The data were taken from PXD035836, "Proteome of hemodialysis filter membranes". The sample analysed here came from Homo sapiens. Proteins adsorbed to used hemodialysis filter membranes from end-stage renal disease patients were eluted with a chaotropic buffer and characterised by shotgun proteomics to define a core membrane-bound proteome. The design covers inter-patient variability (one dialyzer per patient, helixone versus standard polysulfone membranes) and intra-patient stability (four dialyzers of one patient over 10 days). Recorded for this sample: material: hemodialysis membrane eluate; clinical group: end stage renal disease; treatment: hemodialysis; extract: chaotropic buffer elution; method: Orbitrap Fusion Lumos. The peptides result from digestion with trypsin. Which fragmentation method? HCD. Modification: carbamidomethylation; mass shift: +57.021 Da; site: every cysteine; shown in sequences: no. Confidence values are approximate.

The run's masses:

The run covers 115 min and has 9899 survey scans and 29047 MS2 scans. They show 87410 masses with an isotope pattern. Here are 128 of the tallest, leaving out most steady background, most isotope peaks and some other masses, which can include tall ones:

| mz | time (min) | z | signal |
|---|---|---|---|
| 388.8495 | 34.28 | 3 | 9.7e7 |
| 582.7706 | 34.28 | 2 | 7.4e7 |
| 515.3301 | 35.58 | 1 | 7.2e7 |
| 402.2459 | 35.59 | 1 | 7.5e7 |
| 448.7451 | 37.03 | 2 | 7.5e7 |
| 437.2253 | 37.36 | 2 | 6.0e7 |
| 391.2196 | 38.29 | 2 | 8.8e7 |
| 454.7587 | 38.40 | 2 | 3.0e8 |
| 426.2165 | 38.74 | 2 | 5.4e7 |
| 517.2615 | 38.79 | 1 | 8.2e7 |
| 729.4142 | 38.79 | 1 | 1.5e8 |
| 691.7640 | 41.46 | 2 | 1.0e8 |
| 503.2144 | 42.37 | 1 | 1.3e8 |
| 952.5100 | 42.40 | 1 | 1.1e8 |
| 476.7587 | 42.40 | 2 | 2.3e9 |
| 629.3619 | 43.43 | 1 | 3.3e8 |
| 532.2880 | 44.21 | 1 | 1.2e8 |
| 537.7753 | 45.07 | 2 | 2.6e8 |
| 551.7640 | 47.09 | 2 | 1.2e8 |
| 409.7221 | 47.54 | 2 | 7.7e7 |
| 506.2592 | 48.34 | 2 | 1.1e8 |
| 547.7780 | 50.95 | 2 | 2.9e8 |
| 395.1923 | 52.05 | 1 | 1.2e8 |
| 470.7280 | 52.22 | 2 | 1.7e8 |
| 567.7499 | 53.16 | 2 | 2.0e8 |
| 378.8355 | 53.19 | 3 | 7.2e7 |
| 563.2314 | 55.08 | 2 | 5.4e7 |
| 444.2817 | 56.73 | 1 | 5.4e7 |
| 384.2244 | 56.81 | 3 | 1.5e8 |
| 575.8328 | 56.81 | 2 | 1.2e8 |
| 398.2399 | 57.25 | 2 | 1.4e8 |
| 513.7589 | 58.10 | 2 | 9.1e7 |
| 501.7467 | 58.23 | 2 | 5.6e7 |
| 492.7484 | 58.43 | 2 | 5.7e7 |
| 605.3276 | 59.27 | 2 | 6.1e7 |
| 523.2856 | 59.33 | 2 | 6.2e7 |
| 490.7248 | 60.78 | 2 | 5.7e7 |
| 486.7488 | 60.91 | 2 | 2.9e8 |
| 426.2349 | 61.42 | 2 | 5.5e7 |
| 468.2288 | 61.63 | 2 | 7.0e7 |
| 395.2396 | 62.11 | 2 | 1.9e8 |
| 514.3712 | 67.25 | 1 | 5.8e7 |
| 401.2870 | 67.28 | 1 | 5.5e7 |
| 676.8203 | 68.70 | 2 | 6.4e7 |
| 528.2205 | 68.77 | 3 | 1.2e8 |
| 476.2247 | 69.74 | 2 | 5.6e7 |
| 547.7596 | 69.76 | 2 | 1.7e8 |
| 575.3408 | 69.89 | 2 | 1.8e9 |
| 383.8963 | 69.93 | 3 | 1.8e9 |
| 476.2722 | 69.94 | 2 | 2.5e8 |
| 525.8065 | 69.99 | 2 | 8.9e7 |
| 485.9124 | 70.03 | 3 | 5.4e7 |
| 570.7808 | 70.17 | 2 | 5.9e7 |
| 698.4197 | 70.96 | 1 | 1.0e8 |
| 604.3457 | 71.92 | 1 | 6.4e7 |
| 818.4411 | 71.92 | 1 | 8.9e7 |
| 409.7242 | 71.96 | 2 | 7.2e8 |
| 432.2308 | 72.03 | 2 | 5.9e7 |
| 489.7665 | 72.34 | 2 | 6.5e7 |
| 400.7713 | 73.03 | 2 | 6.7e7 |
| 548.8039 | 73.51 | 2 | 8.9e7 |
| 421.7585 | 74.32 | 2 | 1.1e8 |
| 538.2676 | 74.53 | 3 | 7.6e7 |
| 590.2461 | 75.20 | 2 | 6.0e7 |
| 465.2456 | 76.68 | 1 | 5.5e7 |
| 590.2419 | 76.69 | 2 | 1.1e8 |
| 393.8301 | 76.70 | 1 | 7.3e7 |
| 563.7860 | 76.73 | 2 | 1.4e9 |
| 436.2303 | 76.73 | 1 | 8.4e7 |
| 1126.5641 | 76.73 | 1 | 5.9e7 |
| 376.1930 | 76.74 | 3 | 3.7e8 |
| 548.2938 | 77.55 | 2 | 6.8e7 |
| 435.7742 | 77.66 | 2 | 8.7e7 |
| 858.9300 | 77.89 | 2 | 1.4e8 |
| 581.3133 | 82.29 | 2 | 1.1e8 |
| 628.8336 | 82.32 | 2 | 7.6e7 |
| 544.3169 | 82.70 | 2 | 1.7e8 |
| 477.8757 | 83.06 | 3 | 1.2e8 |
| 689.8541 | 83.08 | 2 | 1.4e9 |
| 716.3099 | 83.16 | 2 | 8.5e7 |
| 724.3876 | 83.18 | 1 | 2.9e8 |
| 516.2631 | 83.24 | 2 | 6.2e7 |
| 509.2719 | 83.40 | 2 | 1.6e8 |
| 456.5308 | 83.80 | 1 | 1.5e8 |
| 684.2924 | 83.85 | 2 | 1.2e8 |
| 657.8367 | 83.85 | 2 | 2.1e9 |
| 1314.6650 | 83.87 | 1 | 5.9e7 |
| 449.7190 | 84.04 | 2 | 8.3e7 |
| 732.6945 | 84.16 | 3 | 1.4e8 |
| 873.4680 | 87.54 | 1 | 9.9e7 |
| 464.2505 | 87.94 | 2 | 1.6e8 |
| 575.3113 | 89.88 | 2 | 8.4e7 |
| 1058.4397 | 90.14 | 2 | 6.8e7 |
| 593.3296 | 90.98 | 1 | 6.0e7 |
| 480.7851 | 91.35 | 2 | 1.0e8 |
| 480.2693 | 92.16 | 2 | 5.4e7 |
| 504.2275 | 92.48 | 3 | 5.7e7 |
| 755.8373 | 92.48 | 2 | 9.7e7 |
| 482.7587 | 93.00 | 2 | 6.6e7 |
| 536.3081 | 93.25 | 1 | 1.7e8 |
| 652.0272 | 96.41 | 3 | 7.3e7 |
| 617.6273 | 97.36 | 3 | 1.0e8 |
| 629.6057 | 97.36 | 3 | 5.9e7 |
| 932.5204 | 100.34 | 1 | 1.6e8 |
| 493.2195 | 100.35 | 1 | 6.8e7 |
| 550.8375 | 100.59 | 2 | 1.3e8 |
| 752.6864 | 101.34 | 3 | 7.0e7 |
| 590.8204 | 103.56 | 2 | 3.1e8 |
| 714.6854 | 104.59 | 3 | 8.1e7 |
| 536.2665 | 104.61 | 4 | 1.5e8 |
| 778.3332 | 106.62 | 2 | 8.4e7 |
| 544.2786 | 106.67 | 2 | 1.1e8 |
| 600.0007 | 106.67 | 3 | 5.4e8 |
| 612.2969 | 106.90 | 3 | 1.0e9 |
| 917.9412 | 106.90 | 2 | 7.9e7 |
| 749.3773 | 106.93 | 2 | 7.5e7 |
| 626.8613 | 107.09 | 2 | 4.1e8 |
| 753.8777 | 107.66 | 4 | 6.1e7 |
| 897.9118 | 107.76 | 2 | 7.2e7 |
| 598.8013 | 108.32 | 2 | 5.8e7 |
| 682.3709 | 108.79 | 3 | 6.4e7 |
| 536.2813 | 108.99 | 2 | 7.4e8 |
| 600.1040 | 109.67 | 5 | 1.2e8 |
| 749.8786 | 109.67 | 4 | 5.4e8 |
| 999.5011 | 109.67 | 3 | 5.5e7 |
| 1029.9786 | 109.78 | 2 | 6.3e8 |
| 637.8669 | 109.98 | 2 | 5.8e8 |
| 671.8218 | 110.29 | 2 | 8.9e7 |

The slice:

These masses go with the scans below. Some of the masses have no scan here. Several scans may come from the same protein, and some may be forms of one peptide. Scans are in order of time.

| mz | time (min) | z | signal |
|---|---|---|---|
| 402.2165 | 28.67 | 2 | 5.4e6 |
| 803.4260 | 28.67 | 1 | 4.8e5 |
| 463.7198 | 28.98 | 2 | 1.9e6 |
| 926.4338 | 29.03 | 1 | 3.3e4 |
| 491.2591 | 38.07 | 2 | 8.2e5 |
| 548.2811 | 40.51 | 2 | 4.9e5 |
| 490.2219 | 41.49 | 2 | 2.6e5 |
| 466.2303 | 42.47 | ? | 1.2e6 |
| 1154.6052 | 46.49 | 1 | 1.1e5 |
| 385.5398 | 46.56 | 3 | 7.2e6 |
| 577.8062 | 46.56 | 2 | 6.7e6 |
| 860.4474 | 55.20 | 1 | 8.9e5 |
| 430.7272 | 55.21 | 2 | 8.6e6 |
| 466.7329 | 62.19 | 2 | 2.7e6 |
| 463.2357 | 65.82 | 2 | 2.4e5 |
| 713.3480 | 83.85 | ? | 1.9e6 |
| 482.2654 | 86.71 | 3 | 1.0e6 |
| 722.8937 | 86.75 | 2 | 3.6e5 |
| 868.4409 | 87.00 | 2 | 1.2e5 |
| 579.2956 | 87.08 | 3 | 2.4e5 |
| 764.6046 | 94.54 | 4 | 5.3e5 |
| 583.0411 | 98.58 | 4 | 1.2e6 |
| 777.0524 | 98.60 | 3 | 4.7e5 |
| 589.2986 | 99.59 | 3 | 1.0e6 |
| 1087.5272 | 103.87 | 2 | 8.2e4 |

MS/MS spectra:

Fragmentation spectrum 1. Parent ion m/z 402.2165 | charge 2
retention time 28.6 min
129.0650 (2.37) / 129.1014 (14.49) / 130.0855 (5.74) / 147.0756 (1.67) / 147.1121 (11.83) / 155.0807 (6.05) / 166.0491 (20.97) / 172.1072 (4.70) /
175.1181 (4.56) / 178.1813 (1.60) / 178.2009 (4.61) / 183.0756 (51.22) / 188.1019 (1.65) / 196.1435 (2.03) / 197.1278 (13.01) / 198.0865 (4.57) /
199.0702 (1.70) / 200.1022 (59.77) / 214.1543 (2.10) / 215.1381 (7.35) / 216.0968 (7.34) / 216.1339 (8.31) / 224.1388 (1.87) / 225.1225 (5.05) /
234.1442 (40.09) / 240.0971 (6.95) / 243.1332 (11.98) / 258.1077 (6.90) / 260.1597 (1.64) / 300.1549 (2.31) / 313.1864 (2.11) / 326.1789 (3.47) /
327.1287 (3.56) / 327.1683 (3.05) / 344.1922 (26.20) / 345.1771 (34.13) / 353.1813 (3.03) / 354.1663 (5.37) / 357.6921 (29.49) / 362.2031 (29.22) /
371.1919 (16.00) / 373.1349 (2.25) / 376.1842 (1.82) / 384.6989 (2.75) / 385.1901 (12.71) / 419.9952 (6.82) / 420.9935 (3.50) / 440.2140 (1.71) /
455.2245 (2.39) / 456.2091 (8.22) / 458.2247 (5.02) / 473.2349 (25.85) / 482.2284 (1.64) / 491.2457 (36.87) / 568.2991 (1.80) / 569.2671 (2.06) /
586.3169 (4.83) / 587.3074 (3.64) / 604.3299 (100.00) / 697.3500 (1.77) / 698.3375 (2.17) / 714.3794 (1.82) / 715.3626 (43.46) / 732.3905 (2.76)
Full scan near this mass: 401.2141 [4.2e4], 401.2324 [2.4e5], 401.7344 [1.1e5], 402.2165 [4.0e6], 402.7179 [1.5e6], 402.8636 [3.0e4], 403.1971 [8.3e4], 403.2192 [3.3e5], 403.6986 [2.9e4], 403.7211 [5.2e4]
Match: AQLEQSK [99%]
Source protein: Spectrin beta chain, erythrocytic (SPTB, P11277) (or a close relative)
Labelled peaks: 129.1014 (y1-18); 130.0855 (y1-17); 147.1121 (y1); 172.1072 (a2); 183.0756 (b2-17); 188.1019 (int. QS-28); 198.0865 (int. QS-18); 200.1022 (b2); 215.1381 (int. LE-28); 216.0968 (int. QS); 216.1339 (y2-18); 225.1225 (int. LE-18); 234.1442 (y2); 240.0971 (int. EQ-18); 243.1332 (int. LE); 258.1077 (int. EQ); 313.1864 (b3); 344.1922 (y3-18); 345.1771 (y3-17); 353.1813 (int. QLE-18); 357.6921 (y6-18^2); 362.2031 (y3); 371.1919 (int. QLE); 458.2247 (int. LEQS); 473.2349 (y4-18); 491.2457 (y4); 586.3169 (y5-18); 587.3074 (y5-17); 604.3299 (y5); 714.3794 (y6-18); 715.3626 (y6-17); 732.3905 (y6)

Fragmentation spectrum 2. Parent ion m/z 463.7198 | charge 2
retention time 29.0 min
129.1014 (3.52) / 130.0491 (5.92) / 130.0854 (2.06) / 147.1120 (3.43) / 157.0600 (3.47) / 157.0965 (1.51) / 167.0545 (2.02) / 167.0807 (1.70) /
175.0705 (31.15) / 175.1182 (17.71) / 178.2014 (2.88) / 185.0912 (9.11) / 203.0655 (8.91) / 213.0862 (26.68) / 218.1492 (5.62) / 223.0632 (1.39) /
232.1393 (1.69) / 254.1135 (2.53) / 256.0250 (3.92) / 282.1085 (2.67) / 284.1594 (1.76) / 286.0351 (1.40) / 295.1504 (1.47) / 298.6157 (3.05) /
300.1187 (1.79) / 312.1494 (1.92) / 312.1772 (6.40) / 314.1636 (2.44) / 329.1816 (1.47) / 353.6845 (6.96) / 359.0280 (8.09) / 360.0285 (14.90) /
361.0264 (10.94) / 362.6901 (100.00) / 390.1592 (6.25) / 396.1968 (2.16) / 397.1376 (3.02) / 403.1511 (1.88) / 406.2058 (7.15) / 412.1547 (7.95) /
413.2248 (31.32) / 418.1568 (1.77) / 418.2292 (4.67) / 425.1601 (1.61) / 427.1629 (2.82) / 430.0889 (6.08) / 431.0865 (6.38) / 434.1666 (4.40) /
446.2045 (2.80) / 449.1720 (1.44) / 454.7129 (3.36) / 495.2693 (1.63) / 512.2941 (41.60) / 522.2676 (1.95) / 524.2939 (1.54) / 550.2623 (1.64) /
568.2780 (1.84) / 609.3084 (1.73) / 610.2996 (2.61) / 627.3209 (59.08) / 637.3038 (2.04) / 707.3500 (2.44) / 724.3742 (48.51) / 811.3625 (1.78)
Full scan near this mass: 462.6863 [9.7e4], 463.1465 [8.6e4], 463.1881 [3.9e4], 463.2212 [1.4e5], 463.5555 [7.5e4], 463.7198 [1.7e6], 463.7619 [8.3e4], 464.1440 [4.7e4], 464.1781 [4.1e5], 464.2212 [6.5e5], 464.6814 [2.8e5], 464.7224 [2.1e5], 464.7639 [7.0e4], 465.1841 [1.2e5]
Match: DSPDVTHR [99%]
Source protein: Spectrin beta chain, erythrocytic (SPTB, P11277)
Labelled peaks: 157.0965 (int. SP-28); 167.0807 (int. SP-18); 175.0705 (a2); 175.1182 (y1); 185.0912 (int. SP); 203.0655 (b2); 213.0862 (int. PD); 282.1085 (b3-18); 295.1504 (y2-17); 300.1187 (b3); 312.1772 (y2); 314.1636 (y5^2); 353.6845 (y6-18^2); 362.6901 (y6^2); 396.1968 (y3-17); 397.1376 (b4-18); 406.2058 (y7^2); 413.2248 (y3); 454.7129 (prec-18^2); 495.2693 (y4-17); 512.2941 (y4); 550.2623 (int. PDVTH); 609.3084 (y5-18); 610.2996 (y5-17); 627.3209 (y5); 707.3500 (y6-17); 724.3742 (y6)

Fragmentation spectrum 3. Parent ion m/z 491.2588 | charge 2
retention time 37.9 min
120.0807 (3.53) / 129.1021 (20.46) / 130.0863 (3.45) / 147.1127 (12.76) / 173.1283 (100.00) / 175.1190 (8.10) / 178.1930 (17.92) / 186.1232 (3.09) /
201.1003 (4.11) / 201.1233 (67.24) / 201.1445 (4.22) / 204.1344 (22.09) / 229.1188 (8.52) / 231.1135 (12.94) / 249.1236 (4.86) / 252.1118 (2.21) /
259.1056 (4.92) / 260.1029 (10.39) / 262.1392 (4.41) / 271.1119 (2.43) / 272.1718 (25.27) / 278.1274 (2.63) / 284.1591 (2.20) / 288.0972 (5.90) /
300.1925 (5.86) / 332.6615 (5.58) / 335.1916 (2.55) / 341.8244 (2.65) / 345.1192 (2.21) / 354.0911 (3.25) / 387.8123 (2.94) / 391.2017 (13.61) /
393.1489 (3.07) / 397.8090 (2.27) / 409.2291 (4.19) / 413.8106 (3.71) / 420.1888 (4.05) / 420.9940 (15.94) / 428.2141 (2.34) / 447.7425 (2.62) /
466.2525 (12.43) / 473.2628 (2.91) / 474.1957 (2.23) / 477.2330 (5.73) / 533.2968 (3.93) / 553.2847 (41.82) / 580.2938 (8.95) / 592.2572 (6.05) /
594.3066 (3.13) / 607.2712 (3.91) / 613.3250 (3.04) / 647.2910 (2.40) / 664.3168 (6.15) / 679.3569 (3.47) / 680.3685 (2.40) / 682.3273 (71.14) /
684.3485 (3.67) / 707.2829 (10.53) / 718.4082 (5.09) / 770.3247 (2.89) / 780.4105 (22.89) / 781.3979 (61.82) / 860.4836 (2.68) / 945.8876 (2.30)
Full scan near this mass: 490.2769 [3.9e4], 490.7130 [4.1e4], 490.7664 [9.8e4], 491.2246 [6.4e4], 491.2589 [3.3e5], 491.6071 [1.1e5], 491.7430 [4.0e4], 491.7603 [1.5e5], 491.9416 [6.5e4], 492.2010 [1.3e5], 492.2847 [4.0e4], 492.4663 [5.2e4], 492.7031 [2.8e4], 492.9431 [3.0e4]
Match: SLVESGHPR [99%]
Source protein: Spectrin beta chain, erythrocytic (SPTB, P11277)
Labelled peaks: 173.1283 (a2); 175.1190 (y1); 201.1233 (b2); 229.1188 (int. VE); 272.1718 (y2); 300.1925 (b3); 332.6615 (y6-18^2); 391.2017 (y7^2); 409.2291 (y3); 447.7425 (y8^2); 466.2525 (y4); 553.2847 (y5); 664.3168 (y6-18); 682.3273 (y6); 781.3979 (y7)

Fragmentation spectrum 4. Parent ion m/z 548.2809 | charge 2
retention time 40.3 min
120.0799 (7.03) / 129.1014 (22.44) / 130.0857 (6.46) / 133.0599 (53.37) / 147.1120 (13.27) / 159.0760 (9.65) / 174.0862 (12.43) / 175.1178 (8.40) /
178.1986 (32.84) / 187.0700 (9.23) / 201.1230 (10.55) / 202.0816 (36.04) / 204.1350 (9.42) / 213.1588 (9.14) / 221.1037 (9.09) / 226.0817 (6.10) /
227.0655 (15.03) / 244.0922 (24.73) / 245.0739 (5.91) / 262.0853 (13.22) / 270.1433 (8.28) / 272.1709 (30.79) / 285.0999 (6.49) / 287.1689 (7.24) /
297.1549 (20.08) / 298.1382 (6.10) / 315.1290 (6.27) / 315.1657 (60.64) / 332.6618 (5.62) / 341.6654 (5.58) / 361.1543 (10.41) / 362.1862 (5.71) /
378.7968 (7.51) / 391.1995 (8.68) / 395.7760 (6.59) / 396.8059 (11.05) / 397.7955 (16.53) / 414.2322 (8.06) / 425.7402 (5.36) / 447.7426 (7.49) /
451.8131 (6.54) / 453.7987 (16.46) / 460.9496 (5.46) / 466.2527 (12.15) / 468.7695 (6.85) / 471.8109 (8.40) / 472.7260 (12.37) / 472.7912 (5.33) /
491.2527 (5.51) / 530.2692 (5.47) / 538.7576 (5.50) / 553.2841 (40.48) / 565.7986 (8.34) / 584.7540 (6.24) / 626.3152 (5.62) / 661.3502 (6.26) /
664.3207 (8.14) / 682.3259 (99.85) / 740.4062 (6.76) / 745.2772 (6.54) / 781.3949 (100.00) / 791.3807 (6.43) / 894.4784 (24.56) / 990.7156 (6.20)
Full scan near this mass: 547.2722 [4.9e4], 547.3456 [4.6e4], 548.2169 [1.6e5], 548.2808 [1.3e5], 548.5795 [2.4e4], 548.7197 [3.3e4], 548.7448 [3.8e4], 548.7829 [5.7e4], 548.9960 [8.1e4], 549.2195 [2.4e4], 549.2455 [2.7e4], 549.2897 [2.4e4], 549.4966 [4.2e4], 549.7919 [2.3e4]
Relative to scan 3, this peptide measures about 114.04 Da heavier. Recurring here: that scan's y1, y2, y4, y5, y6, y7, y7^2 and y8^2. Shifted by that mass: scan 3's b2 to 315.1657 (b3 here), b3 to 414.2322 (b4 here).
Match: NSLVESGHPR [99%]
Source protein: Spectrin beta chain, erythrocytic (SPTB, P11277)
Labelled peaks: 174.0862 (a2); 175.1178 (y1); 201.1230 (int. SL); 202.0816 (b2); 213.1588 (int. LV); 272.1709 (y2); 287.1689 (a3); 297.1549 (b3-18); 298.1382 (b3-17); 315.1657 (b3); 332.6618 (y6-18^2); 341.6654 (y6^2); 391.1995 (y7^2); 414.2322 (b4); 447.7426 (y8^2); 466.2527 (y4); 491.2527 (y9^2); 553.2841 (y5); 664.3207 (y6-18); 682.3259 (y6); 781.3949 (y7); 894.4784 (y8)

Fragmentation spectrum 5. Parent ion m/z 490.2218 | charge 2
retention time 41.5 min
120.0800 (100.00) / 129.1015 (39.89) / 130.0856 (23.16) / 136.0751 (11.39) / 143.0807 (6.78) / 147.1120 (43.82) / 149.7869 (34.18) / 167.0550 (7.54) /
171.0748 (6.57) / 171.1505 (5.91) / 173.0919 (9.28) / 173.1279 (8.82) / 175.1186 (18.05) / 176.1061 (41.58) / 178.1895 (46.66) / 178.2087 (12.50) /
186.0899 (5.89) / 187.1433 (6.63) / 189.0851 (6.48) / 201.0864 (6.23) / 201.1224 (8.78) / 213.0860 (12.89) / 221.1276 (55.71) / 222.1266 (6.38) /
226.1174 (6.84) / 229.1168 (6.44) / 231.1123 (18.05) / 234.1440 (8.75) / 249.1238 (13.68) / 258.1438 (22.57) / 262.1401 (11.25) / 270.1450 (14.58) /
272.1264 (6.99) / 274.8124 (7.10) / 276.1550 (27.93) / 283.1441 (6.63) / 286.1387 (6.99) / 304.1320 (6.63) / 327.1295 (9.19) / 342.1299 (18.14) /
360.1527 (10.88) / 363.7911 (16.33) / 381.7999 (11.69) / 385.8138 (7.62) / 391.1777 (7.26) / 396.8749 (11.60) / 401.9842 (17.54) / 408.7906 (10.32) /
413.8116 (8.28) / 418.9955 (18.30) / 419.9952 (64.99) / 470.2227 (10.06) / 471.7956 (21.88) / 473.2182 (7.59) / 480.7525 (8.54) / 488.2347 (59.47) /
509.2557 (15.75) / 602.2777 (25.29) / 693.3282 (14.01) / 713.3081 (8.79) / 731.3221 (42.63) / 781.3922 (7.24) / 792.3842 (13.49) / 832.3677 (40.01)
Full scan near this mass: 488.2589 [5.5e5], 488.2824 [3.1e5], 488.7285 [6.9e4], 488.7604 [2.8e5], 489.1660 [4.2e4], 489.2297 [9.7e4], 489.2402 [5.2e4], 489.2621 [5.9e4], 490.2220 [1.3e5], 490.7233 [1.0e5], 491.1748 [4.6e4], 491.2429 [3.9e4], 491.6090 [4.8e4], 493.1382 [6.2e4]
Match: FTENPDEK [99%]
Source protein: Spectrin beta chain, erythrocytic (SPTB, P11277)
Labelled peaks: 120.0800 (immonium F); 129.1015 (y1-18); 130.0856 (y1-17); 147.1120 (y1); 213.0860 (int. PD); 221.1276 (a2); 231.1123 (b2-18); 249.1238 (b2); 258.1438 (y2-18); 276.1550 (y2); 327.1295 (int. NPD); 342.1299 (int. PDE); 360.1527 (b3-18); 391.1777 (y3); 470.2227 (y4-18); 488.2347 (y4); 602.2777 (y5); 713.3081 (y6-18); 731.3221 (y6); 832.3677 (y7)

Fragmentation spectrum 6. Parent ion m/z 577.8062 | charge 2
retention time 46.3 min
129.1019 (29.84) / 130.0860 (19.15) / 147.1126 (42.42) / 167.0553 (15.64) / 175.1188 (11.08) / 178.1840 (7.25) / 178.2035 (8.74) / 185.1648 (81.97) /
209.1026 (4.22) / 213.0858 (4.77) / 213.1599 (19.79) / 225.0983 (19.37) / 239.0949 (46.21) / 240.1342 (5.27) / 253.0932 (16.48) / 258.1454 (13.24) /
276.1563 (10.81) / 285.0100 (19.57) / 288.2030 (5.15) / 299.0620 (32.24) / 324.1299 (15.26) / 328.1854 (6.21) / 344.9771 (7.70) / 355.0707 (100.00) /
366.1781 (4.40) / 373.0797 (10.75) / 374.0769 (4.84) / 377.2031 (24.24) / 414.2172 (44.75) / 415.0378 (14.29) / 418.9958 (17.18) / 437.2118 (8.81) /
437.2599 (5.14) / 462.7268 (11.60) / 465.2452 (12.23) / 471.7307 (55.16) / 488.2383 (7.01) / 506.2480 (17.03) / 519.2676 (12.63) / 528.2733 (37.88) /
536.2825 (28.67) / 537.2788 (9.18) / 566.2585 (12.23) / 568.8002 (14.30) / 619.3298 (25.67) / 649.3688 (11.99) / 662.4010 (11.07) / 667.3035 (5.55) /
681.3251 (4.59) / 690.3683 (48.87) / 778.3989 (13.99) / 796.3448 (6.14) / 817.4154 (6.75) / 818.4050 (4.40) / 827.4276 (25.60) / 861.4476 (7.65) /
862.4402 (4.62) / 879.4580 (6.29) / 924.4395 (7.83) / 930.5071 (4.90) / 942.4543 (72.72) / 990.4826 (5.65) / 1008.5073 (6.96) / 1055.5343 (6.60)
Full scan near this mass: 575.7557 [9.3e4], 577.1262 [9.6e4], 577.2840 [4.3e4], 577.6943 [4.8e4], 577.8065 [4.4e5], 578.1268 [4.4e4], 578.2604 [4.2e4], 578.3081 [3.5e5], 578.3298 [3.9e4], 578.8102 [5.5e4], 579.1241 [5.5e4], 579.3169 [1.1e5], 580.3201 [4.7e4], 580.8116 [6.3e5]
Match: VIDHAIETEK [99%]
Source protein: Spectrin beta chain, erythrocytic (SPTB, P11277)
Labelled peaks: 129.1019 (y1-18); 130.0860 (y1-17); 147.1126 (y1); 185.1648 (a2); 209.1026 (int. HA); 213.1599 (b2); 225.0983 (int. DH-28); 253.0932 (int. DH); 258.1454 (y2-18); 276.1563 (y2); 324.1299 (int. DHA); 328.1854 (b3); 366.1781 (int. IDH); 377.2031 (y3); 414.2172 (y7^2); 437.2118 (int. IDHA); 462.7268 (y8-18^2); 465.2452 (b4); 471.7307 (y8^2); 488.2383 (y4-18); 506.2480 (y4); 519.2676 (y9-18^2); 528.2733 (y9^2); 536.2825 (b5); 568.8002 (prec-18^2); 619.3298 (y5); 649.3688 (b6); 690.3683 (y6); 827.4276 (y7); 861.4476 (b8-18); 879.4580 (b8); 924.4395 (y8-18); 942.4543 (y8); 990.4826 (b9-18); 1008.5073 (b9); 1055.5343 (y9)

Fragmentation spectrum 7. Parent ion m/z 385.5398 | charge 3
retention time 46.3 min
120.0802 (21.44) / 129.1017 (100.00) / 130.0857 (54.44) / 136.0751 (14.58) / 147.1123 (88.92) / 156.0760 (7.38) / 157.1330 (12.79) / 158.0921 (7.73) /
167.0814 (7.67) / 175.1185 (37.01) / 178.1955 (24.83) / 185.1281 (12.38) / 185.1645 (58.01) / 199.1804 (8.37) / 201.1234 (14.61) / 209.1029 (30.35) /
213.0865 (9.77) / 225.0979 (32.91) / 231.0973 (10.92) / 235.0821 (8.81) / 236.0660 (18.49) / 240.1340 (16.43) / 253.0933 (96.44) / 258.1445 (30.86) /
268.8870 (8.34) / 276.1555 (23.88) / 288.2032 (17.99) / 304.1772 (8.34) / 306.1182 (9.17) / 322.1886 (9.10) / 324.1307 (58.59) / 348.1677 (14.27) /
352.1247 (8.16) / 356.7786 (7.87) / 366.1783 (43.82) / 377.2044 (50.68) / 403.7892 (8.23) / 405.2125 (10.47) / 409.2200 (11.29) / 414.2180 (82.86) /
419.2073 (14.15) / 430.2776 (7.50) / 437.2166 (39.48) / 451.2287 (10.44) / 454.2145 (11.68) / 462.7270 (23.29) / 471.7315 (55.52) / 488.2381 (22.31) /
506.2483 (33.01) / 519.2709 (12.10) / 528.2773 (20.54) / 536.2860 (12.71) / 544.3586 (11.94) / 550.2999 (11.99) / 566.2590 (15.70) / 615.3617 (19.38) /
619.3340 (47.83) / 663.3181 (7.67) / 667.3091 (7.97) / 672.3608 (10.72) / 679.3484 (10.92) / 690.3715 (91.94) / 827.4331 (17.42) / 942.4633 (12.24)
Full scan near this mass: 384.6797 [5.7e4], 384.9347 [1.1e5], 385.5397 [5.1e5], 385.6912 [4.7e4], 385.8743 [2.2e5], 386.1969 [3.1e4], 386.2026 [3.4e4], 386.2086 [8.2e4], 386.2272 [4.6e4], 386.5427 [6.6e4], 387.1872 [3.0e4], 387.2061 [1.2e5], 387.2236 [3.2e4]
The same neutral mass as scan 6, at another charge and at about the same time. The peaks in common include scan 6's y4, y5, y6, y7, y7^2, y8, y8^2 and y9^2.
Match: VIDHAIETEK [99%]
Source protein: Spectrin beta chain, erythrocytic (SPTB, P11277)
Labelled peaks: 129.1017 (y1-18); 130.0857 (y1-17); 147.1123 (y1); 157.1330 (int. AI-28); 185.1281 (int. AI); 185.1645 (a2); 209.1029 (int. HA); 213.0865 (int. ET-18); 225.0979 (int. DH-28); 231.0973 (int. ET); 253.0933 (int. DH); 258.1445 (y2-18); 276.1555 (y2); 322.1886 (int. HAI); 324.1307 (int. DHA); 366.1783 (int. IDH); 377.2044 (y3); 405.2125 (y7-18^2); 414.2180 (y7^2); 437.2166 (int. IDHA); 462.7270 (y8-18^2); 471.7315 (y8^2); 488.2381 (y4-18); 506.2483 (y4); 519.2709 (y9-18^2); 528.2773 (y9^2); 536.2860 (b5); 619.3340 (y5); 672.3608 (y6-18); 690.3715 (y6); 827.4331 (y7); 942.4633 (y8)

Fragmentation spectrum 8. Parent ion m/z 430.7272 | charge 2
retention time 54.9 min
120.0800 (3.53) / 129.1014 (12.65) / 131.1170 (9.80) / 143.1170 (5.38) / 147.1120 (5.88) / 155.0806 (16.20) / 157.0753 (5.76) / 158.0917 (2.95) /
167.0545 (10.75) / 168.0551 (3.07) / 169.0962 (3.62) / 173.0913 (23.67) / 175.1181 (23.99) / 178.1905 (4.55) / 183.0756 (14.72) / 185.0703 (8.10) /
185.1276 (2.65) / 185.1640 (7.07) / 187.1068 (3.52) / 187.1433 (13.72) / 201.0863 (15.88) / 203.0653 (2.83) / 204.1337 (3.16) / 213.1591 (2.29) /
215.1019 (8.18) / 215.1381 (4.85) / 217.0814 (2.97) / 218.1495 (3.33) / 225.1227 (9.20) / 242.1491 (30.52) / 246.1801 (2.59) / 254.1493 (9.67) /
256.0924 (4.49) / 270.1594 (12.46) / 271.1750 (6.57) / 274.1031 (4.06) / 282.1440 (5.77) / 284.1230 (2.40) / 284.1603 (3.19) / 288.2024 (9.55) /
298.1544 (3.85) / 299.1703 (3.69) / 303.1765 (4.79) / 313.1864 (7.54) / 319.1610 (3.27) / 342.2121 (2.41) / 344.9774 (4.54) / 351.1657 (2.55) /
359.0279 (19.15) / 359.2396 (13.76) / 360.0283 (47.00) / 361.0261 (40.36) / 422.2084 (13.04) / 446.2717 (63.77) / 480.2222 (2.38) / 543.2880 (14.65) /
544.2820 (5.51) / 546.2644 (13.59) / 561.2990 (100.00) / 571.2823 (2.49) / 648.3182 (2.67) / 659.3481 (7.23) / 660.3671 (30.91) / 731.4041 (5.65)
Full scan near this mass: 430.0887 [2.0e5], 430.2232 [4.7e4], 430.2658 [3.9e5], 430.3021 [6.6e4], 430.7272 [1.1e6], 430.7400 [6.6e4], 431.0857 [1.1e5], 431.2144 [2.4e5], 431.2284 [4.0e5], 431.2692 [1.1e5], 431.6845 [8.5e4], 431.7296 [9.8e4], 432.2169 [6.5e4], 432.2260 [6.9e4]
Match: EAVDSALR [99%]
Source protein: Spectrin beta chain, erythrocytic (SPTB, P11277)
Labelled peaks: 158.0917 (y1-17); 173.0913 (a2); 175.1181 (y1); 183.0756 (b2-18); 185.1276 (int. AL); 187.1068 (int. VD-28); 201.0863 (b2); 203.0653 (int. DS); 215.1019 (int. VD); 256.0924 (int. DSA-18); 271.1750 (y2-17); 274.1031 (int. DSA); 282.1440 (b3-18); 288.2024 (y2); 342.2121 (y3-17); 359.2396 (y3); 446.2717 (y4); 543.2880 (y5-18); 561.2990 (y5); 660.3671 (y6); 731.4041 (y7)

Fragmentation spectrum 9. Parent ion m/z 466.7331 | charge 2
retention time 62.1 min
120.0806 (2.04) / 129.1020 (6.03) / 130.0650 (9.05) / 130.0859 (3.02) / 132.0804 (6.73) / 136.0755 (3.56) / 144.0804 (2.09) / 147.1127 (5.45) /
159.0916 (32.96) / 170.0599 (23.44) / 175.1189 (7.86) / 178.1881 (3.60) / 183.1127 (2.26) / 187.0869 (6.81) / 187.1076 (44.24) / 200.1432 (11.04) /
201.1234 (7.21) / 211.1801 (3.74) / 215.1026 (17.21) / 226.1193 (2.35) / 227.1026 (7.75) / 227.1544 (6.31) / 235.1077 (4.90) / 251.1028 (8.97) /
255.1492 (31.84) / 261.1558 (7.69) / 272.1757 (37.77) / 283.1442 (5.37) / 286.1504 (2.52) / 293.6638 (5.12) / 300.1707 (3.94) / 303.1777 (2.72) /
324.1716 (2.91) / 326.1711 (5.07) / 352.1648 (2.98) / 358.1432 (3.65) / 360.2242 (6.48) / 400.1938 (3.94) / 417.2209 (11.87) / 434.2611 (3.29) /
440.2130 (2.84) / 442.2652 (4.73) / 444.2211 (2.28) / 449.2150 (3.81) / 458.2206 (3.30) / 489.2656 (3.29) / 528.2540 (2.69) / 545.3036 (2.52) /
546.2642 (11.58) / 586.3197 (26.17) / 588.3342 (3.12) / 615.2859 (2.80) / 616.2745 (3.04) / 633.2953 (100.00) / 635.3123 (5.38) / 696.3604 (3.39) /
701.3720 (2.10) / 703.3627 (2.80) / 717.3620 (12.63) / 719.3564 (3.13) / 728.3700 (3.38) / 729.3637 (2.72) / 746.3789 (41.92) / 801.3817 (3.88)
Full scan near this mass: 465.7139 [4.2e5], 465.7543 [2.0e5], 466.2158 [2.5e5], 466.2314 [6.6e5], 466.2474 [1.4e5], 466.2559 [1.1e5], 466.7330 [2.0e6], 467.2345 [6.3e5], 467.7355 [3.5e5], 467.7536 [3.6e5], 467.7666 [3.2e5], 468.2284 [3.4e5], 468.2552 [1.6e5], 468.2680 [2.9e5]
Match: WLSENQR [99%]
Source protein: Spectrin beta chain, erythrocytic (SPTB, P11277) (or a close relative)
Labelled peaks: 159.0916 (immonium W); 175.1189 (y1); 183.1127 (int. LS-18); 201.1234 (int. LS); 272.1757 (a2); 286.1504 (y2-17); 300.1707 (b2); 303.1777 (y2); 400.1938 (y3-17); 417.2209 (y3); 458.2206 (prec-17^2); 528.2540 (y4-18); 546.2642 (y4); 615.2859 (y5-18); 616.2745 (y5-17); 633.2953 (y5); 728.3700 (y6-18); 746.3789 (y6)

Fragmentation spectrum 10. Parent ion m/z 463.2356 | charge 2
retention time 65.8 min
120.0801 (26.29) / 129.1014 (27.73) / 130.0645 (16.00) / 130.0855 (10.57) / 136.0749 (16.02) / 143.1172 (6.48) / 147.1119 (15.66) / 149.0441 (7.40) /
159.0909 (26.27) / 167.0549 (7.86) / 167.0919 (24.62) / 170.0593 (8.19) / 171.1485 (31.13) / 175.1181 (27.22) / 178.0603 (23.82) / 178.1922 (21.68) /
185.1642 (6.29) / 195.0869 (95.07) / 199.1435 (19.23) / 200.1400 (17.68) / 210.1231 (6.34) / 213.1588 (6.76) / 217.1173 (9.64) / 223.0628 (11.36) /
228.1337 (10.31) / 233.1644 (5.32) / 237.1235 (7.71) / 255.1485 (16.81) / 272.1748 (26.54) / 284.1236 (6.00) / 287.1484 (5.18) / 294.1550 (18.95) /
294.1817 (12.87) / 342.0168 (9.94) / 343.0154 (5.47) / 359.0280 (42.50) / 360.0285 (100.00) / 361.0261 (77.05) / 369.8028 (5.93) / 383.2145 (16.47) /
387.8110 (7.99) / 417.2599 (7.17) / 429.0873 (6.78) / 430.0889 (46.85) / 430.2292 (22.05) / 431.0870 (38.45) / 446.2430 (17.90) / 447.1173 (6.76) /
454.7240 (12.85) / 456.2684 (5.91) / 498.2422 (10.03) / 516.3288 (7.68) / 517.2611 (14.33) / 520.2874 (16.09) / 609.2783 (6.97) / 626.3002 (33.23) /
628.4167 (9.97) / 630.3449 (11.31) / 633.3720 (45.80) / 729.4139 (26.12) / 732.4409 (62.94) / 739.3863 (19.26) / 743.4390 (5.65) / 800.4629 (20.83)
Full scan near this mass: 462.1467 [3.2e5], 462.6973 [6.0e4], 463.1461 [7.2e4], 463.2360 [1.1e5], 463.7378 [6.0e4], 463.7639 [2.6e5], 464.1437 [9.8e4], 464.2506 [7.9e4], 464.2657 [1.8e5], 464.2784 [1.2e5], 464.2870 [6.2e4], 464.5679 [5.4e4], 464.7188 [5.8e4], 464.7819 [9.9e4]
Match: WLQDAHR [85%]
Source protein: Spectrin beta chain, erythrocytic (SPTB, P11277)
Labelled peaks: 159.0909 (immonium W); 175.1181 (y1); 272.1748 (a2); 383.2145 (y3); 454.7240 (prec-17^2); 498.2422 (y4); 609.2783 (y5-17); 626.3002 (y5); 739.3863 (y6)

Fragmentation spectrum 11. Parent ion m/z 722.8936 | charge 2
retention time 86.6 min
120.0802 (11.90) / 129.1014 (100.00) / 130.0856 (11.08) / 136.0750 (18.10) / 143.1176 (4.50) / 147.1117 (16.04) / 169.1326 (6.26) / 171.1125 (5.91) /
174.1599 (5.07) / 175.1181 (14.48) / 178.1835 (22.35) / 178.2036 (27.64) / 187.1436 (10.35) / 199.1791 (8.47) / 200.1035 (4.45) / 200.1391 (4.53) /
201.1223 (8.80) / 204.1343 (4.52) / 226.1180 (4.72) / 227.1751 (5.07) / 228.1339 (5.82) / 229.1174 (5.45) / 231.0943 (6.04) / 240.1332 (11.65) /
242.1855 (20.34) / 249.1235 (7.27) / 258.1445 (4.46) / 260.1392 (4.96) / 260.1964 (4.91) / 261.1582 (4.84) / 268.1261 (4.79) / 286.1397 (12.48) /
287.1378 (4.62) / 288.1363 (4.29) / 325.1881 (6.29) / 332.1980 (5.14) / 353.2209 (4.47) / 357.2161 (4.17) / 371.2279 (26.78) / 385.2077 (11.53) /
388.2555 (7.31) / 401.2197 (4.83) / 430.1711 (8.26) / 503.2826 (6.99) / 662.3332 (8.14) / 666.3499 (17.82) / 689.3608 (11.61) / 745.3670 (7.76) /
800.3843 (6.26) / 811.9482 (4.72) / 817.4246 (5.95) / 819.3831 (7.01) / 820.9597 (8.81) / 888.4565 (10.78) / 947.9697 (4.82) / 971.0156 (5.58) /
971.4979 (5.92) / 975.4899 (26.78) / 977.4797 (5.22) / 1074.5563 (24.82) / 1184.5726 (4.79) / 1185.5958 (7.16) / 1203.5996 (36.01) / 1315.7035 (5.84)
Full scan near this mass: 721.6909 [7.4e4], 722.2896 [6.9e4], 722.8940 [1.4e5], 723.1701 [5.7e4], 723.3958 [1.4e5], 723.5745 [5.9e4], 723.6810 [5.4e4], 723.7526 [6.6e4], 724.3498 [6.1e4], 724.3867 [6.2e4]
Match: IKEVSAQWDQLK [99%]
Source protein: Spectrin beta chain, erythrocytic (SPTB, P11277)
Labelled peaks: 129.1014 (y1-18); 130.0856 (y1-17); 147.1117 (y1); 240.1332 (int. VSA-18); 242.1855 (b2); 258.1445 (int. VSA); 260.1964 (y2); 353.2209 (b3-18); 371.2279 (b3); 388.2555 (y3); 430.1711 (int. QWD); 503.2826 (y4); 666.3499 (y11^2); 689.3608 (y5); 817.4246 (y6); 888.4565 (y7); 975.4899 (y8); 1074.5563 (y9); 1185.5958 (b10); 1203.5996 (y10)

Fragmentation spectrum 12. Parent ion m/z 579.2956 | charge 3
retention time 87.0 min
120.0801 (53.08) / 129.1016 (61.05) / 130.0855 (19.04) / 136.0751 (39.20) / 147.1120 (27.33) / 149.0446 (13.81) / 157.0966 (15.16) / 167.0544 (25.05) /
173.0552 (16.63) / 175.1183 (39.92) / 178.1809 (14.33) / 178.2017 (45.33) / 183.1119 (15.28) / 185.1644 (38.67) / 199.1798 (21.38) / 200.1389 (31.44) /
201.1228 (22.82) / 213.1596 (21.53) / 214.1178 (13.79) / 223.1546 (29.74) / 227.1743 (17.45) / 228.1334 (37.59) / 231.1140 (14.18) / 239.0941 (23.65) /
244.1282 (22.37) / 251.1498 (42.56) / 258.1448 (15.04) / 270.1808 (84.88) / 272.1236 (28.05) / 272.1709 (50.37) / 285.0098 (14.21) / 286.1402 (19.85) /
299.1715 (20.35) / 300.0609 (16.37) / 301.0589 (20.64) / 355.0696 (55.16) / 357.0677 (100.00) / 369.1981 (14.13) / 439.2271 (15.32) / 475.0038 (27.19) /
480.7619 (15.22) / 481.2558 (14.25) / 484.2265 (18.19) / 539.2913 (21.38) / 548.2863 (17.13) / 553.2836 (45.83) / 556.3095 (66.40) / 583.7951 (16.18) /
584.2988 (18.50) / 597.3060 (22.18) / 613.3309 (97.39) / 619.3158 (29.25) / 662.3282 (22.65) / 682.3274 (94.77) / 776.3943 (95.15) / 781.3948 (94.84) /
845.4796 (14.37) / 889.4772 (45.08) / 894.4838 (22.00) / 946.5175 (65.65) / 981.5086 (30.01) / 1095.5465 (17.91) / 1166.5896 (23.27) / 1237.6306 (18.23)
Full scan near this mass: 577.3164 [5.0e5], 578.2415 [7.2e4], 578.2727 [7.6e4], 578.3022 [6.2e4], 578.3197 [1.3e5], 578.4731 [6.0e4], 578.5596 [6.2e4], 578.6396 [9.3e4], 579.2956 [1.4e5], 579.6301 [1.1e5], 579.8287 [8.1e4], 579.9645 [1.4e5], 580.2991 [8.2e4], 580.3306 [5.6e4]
Compared with scan 4, this peptide measures about 640.32 Da heavier. Shared peaks include that scan's y1, y2, y5, y6, y7 and y8.
Match: DGVNLAANSLVESGHPR [99%]
Source protein: Spectrin beta chain, erythrocytic (SPTB, P11277)
Labelled peaks: 173.0552 (b2); 175.1183 (y1); 244.1282 (a3); 272.1236 (b3); 272.1709 (y2); 299.1715 (int. NLA); 439.2271 (y8-17^2); 553.2836 (y5); 583.7951 (y11^2); 584.2988 (y11^2+i); 619.3158 (y12^2); 682.3274 (y6); 781.3948 (y7); 894.4838 (y8); 981.5086 (y9); 1095.5465 (y10); 1166.5896 (y11); 1237.6306 (y12)

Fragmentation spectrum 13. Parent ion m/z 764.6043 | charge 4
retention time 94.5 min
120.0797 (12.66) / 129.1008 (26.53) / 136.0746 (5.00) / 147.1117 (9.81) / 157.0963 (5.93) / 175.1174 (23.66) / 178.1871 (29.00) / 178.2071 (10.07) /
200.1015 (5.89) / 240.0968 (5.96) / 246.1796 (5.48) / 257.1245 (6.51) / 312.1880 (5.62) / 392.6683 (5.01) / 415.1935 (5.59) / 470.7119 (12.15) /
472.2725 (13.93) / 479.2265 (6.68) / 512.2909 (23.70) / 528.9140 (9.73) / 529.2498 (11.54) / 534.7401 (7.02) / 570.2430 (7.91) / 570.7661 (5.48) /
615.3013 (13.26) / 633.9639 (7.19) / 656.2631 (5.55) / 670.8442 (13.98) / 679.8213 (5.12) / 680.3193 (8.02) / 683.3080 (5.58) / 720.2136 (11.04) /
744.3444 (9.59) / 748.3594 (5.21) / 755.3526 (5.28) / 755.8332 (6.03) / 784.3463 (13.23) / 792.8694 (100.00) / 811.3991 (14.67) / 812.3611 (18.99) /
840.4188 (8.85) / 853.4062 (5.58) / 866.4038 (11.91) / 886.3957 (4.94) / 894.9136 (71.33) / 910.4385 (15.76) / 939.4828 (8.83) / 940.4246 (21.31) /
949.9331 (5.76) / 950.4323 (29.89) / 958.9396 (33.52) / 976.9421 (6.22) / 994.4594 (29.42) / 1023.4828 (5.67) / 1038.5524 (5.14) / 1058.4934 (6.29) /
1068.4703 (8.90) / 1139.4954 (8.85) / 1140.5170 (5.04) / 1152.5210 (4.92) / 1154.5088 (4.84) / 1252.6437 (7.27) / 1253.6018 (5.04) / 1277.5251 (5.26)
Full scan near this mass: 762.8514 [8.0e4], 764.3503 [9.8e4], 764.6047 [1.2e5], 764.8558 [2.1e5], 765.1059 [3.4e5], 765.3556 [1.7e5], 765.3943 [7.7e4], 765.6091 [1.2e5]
Match: GVM(ox)EHLEQQAQGFPEEFRDSPDVTHR [99%]
Source protein: Spectrin beta chain, erythrocytic (SPTB, P11277)
Labelled peaks: 120.0797 (immonium F); 129.1008 (a2); 157.0963 (b2); 175.1174 (y1); 200.1015 (int. QA); 257.1245 (int. QQ); 470.7119 (b8^2); 512.2909 (y4); 528.9140 (y13^3); 529.2498 (y13^3+i); 534.7401 (b9^2); 615.3013 (y10^2); 679.8213 (y11^2); 680.3193 (y11^2+i); 683.3080 (b6); 744.3444 (y12^2); 748.3594 (b7-64); 784.3463 (y13-17^2); 792.8694 (y13^2); 811.3991 (y7); 812.3611 (b7); 866.4038 (y14^2); 886.3957 (y15-17^2); 894.9136 (y15^2); 940.4246 (b8); 949.9331 (y16-18^2); 950.4323 (y16-17^2); 958.9396 (y16^2); 994.4594 (y17^2); 1058.4934 (y18^2); 1068.4703 (b9); 1139.4954 (b10)

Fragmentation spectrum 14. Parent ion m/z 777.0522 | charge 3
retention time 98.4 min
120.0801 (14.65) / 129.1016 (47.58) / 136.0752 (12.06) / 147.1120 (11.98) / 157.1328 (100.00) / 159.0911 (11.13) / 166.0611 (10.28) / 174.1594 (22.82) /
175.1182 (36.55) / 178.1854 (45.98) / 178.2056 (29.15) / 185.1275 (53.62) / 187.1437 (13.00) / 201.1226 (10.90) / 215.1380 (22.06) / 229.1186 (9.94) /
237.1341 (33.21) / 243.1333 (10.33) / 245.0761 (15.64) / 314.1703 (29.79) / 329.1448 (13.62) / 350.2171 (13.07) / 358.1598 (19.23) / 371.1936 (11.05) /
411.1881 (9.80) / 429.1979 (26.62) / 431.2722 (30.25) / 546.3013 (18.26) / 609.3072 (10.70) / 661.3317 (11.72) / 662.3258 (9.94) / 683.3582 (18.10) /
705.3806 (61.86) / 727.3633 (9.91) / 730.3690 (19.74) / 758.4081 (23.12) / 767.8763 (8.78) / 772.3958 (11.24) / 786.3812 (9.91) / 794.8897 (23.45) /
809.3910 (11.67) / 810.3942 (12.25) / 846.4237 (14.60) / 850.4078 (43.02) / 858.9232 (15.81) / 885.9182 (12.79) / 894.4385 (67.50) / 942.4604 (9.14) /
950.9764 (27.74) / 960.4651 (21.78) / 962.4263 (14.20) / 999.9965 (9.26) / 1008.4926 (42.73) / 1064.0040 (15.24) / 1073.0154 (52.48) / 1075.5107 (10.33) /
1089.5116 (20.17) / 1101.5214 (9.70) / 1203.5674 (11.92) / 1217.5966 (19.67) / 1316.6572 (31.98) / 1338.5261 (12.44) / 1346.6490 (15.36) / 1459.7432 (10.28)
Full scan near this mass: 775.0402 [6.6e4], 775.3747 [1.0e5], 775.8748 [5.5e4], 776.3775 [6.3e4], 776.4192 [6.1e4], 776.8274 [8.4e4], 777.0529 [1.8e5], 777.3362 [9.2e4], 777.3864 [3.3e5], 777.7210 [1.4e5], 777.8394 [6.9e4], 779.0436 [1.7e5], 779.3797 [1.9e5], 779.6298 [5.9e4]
Match: ALEDLAQELEKENYHDQKR [99%]
Source protein: Spectrin beta chain, erythrocytic (SPTB, P11277)
Labelled peaks: 136.0752 (immonium Y); 157.1328 (a2); 175.1182 (y1); 185.1275 (b2); 201.1226 (int. DL-28); 215.1380 (int. LE-28); 229.1186 (int. DL); 243.1333 (int. LE); 245.0761 (int. ED); 314.1703 (b3); 329.1448 (int. AQE); 358.1598 (int. LED); 371.1936 (int. QEL); 411.1881 (b4-18); 429.1979 (b4); 431.2722 (y3); 546.3013 (y4); 609.3072 (y9^2); 683.3582 (y5); 730.3690 (y11^2); 786.3812 (y12-17^2); 794.8897 (y12^2); 846.4237 (y6); 850.4078 (y13-17^2); 858.9232 (y13^2); 885.9182 (y14-17^2); 894.4385 (y14^2); 942.4604 (y7-18); 950.9764 (y15^2); 960.4651 (y7); 999.9965 (y16-17^2); 1008.4926 (y16^2); 1064.0040 (y17-18^2); 1073.0154 (y17^2); 1089.5116 (y8); 1217.5966 (y9); 1346.6490 (y10); 1459.7432 (y11)

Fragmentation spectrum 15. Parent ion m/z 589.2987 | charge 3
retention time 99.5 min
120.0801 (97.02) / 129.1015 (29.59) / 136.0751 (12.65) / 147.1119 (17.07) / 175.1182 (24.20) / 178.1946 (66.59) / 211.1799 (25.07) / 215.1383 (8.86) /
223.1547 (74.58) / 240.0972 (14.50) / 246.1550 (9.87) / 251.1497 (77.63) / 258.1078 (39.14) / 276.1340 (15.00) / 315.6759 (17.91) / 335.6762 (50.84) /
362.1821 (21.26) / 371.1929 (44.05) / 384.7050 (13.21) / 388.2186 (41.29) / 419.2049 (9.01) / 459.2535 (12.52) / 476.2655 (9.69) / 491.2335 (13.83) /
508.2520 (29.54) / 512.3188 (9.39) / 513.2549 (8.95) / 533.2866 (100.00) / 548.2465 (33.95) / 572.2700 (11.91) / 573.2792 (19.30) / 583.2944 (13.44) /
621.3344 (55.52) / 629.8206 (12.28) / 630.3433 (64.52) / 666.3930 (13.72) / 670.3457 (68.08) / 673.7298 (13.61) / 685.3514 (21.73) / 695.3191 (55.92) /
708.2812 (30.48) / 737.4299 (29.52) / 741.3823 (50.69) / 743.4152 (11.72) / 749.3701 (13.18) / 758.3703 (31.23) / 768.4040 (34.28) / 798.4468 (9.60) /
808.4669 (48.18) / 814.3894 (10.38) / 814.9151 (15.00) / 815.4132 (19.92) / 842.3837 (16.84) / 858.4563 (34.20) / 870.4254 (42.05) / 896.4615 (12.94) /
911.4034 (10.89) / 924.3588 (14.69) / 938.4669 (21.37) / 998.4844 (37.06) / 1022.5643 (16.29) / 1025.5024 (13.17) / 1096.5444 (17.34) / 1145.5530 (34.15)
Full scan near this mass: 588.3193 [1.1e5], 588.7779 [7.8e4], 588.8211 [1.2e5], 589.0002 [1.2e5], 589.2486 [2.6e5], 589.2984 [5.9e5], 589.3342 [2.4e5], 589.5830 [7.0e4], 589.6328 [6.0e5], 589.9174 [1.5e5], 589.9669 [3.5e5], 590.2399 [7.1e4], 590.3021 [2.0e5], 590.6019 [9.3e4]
Match: HLEQIFQEAHGMVAR [99%]
Source protein: Spectrin beta chain, erythrocytic (SPTB, P11277)
Labelled peaks: 120.0801 (immonium F); 175.1182 (y1); 223.1547 (a2); 240.0972 (int. EQ-18); 246.1550 (y2); 251.1497 (b2); 258.1078 (int. EQ); 276.1340 (int. FQ); 335.6762 (y6^2); 362.1821 (b3-18); 371.1929 (y7^2); 384.7050 (b6^2); 476.2655 (y4); 508.2520 (b4); 513.2549 (b8^2); 533.2866 (y5); 573.2792 (y10^2); 583.2944 (prec-18^3); 621.3344 (b5); 629.8206 (y11^2); 670.3457 (y6); 741.3823 (y7); 749.3701 (y13-18^2); 758.3703 (y13^2); 768.4040 (b6); 814.9151 (y14^2); 815.4132 (y14^2+i); 870.4254 (y8); 896.4615 (b7); 998.4844 (y9); 1025.5024 (b8); 1096.5444 (b9); 1145.5530 (y10)

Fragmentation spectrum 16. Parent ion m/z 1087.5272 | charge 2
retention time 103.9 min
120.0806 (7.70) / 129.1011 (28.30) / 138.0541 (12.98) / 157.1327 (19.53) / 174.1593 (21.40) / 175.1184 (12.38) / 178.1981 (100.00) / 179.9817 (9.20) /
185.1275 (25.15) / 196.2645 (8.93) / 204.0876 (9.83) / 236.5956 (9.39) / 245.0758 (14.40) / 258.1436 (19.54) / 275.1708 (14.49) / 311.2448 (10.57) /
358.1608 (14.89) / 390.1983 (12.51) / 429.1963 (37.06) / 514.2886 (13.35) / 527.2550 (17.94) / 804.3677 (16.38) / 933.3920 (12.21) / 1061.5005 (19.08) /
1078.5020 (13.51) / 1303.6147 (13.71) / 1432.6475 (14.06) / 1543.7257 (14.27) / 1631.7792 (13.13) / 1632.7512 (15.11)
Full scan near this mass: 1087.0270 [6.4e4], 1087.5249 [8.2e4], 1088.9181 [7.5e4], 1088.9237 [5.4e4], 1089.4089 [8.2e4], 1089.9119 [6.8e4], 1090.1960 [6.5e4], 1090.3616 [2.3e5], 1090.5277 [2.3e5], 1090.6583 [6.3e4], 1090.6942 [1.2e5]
Match: ALEDLAQELEKENYHDQK picked at isotope +1 [99%]
Source protein: Spectrin beta chain, erythrocytic (SPTB, P11277)
Labelled peaks: 129.1011 (y1-18); 157.1327 (a2); 185.1275 (b2); 245.0758 (int. ED); 258.1436 (y2-17); 275.1708 (y2); 358.1608 (int. LED); 390.1983 (y3); 429.1963 (b4); 527.2550 (y4); 804.3677 (y6); 933.3920 (y7); 1061.5005 (y8); 1078.5020 (prec-17^2); 1303.6147 (y10); 1432.6475 (y11); 1543.7257 (y12-17); 1631.7792 (y13)

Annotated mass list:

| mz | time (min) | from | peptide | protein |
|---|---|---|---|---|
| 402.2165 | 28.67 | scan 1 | AQLEQSK | SPTB (or a close relative) |
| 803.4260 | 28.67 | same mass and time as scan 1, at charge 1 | AQLEQSK | SPTB (or a close relative) |
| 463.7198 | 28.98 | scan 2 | DSPDVTHR | SPTB |
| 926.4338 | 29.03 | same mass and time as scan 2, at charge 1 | DSPDVTHR | SPTB |
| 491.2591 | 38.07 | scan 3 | SLVESGHPR | SPTB |
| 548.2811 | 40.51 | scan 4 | NSLVESGHPR | SPTB |
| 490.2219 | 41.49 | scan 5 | FTENPDEK | SPTB |
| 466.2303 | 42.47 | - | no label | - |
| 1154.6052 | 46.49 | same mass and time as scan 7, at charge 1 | VIDHAIETEK | SPTB |
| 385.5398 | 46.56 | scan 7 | VIDHAIETEK | SPTB |
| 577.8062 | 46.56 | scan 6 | VIDHAIETEK | SPTB |
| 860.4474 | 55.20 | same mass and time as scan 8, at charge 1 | EAVDSALR | SPTB |
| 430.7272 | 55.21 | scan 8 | EAVDSALR | SPTB |
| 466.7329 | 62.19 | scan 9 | WLSENQR | SPTB (or a close relative) |
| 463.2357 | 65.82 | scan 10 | WLQDAHR | SPTB |
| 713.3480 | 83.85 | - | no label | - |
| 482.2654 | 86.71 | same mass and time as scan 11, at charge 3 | IKEVSAQWDQLK | SPTB |
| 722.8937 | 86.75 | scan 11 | IKEVSAQWDQLK | SPTB |
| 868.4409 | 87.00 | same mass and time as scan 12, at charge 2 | DGVNLAANSLVESGHPR | SPTB |
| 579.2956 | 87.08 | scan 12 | DGVNLAANSLVESGHPR | SPTB |
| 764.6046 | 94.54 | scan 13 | GVM(ox)EHLEQQAQGFPEEFRDSPDVTHR | SPTB |
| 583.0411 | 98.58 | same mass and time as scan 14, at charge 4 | ALEDLAQELEKENYHDQKR | SPTB |
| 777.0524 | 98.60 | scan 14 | ALEDLAQELEKENYHDQKR | SPTB |
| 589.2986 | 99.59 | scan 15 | HLEQIFQEAHGMVAR | SPTB |
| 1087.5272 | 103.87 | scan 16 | ALEDLAQELEKENYHDQK picked at isotope +1 | SPTB |

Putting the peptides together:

- Scans 1, 2, 3, 4, 5, 6, 7, 8, 9, 10, 11, 12, 13, 14, 15 and 16: 15 peptides of Spectrin beta chain, erythrocytic (SPTB, P11277). These scans cover residues 257-264, 293-302, 437-443, 480-498, 631-637, 692-706, 718-729, 758-764, 797-822, 905-921 and 948-955 of its 2137 residues. 2 of the peptides could also come from a close relative.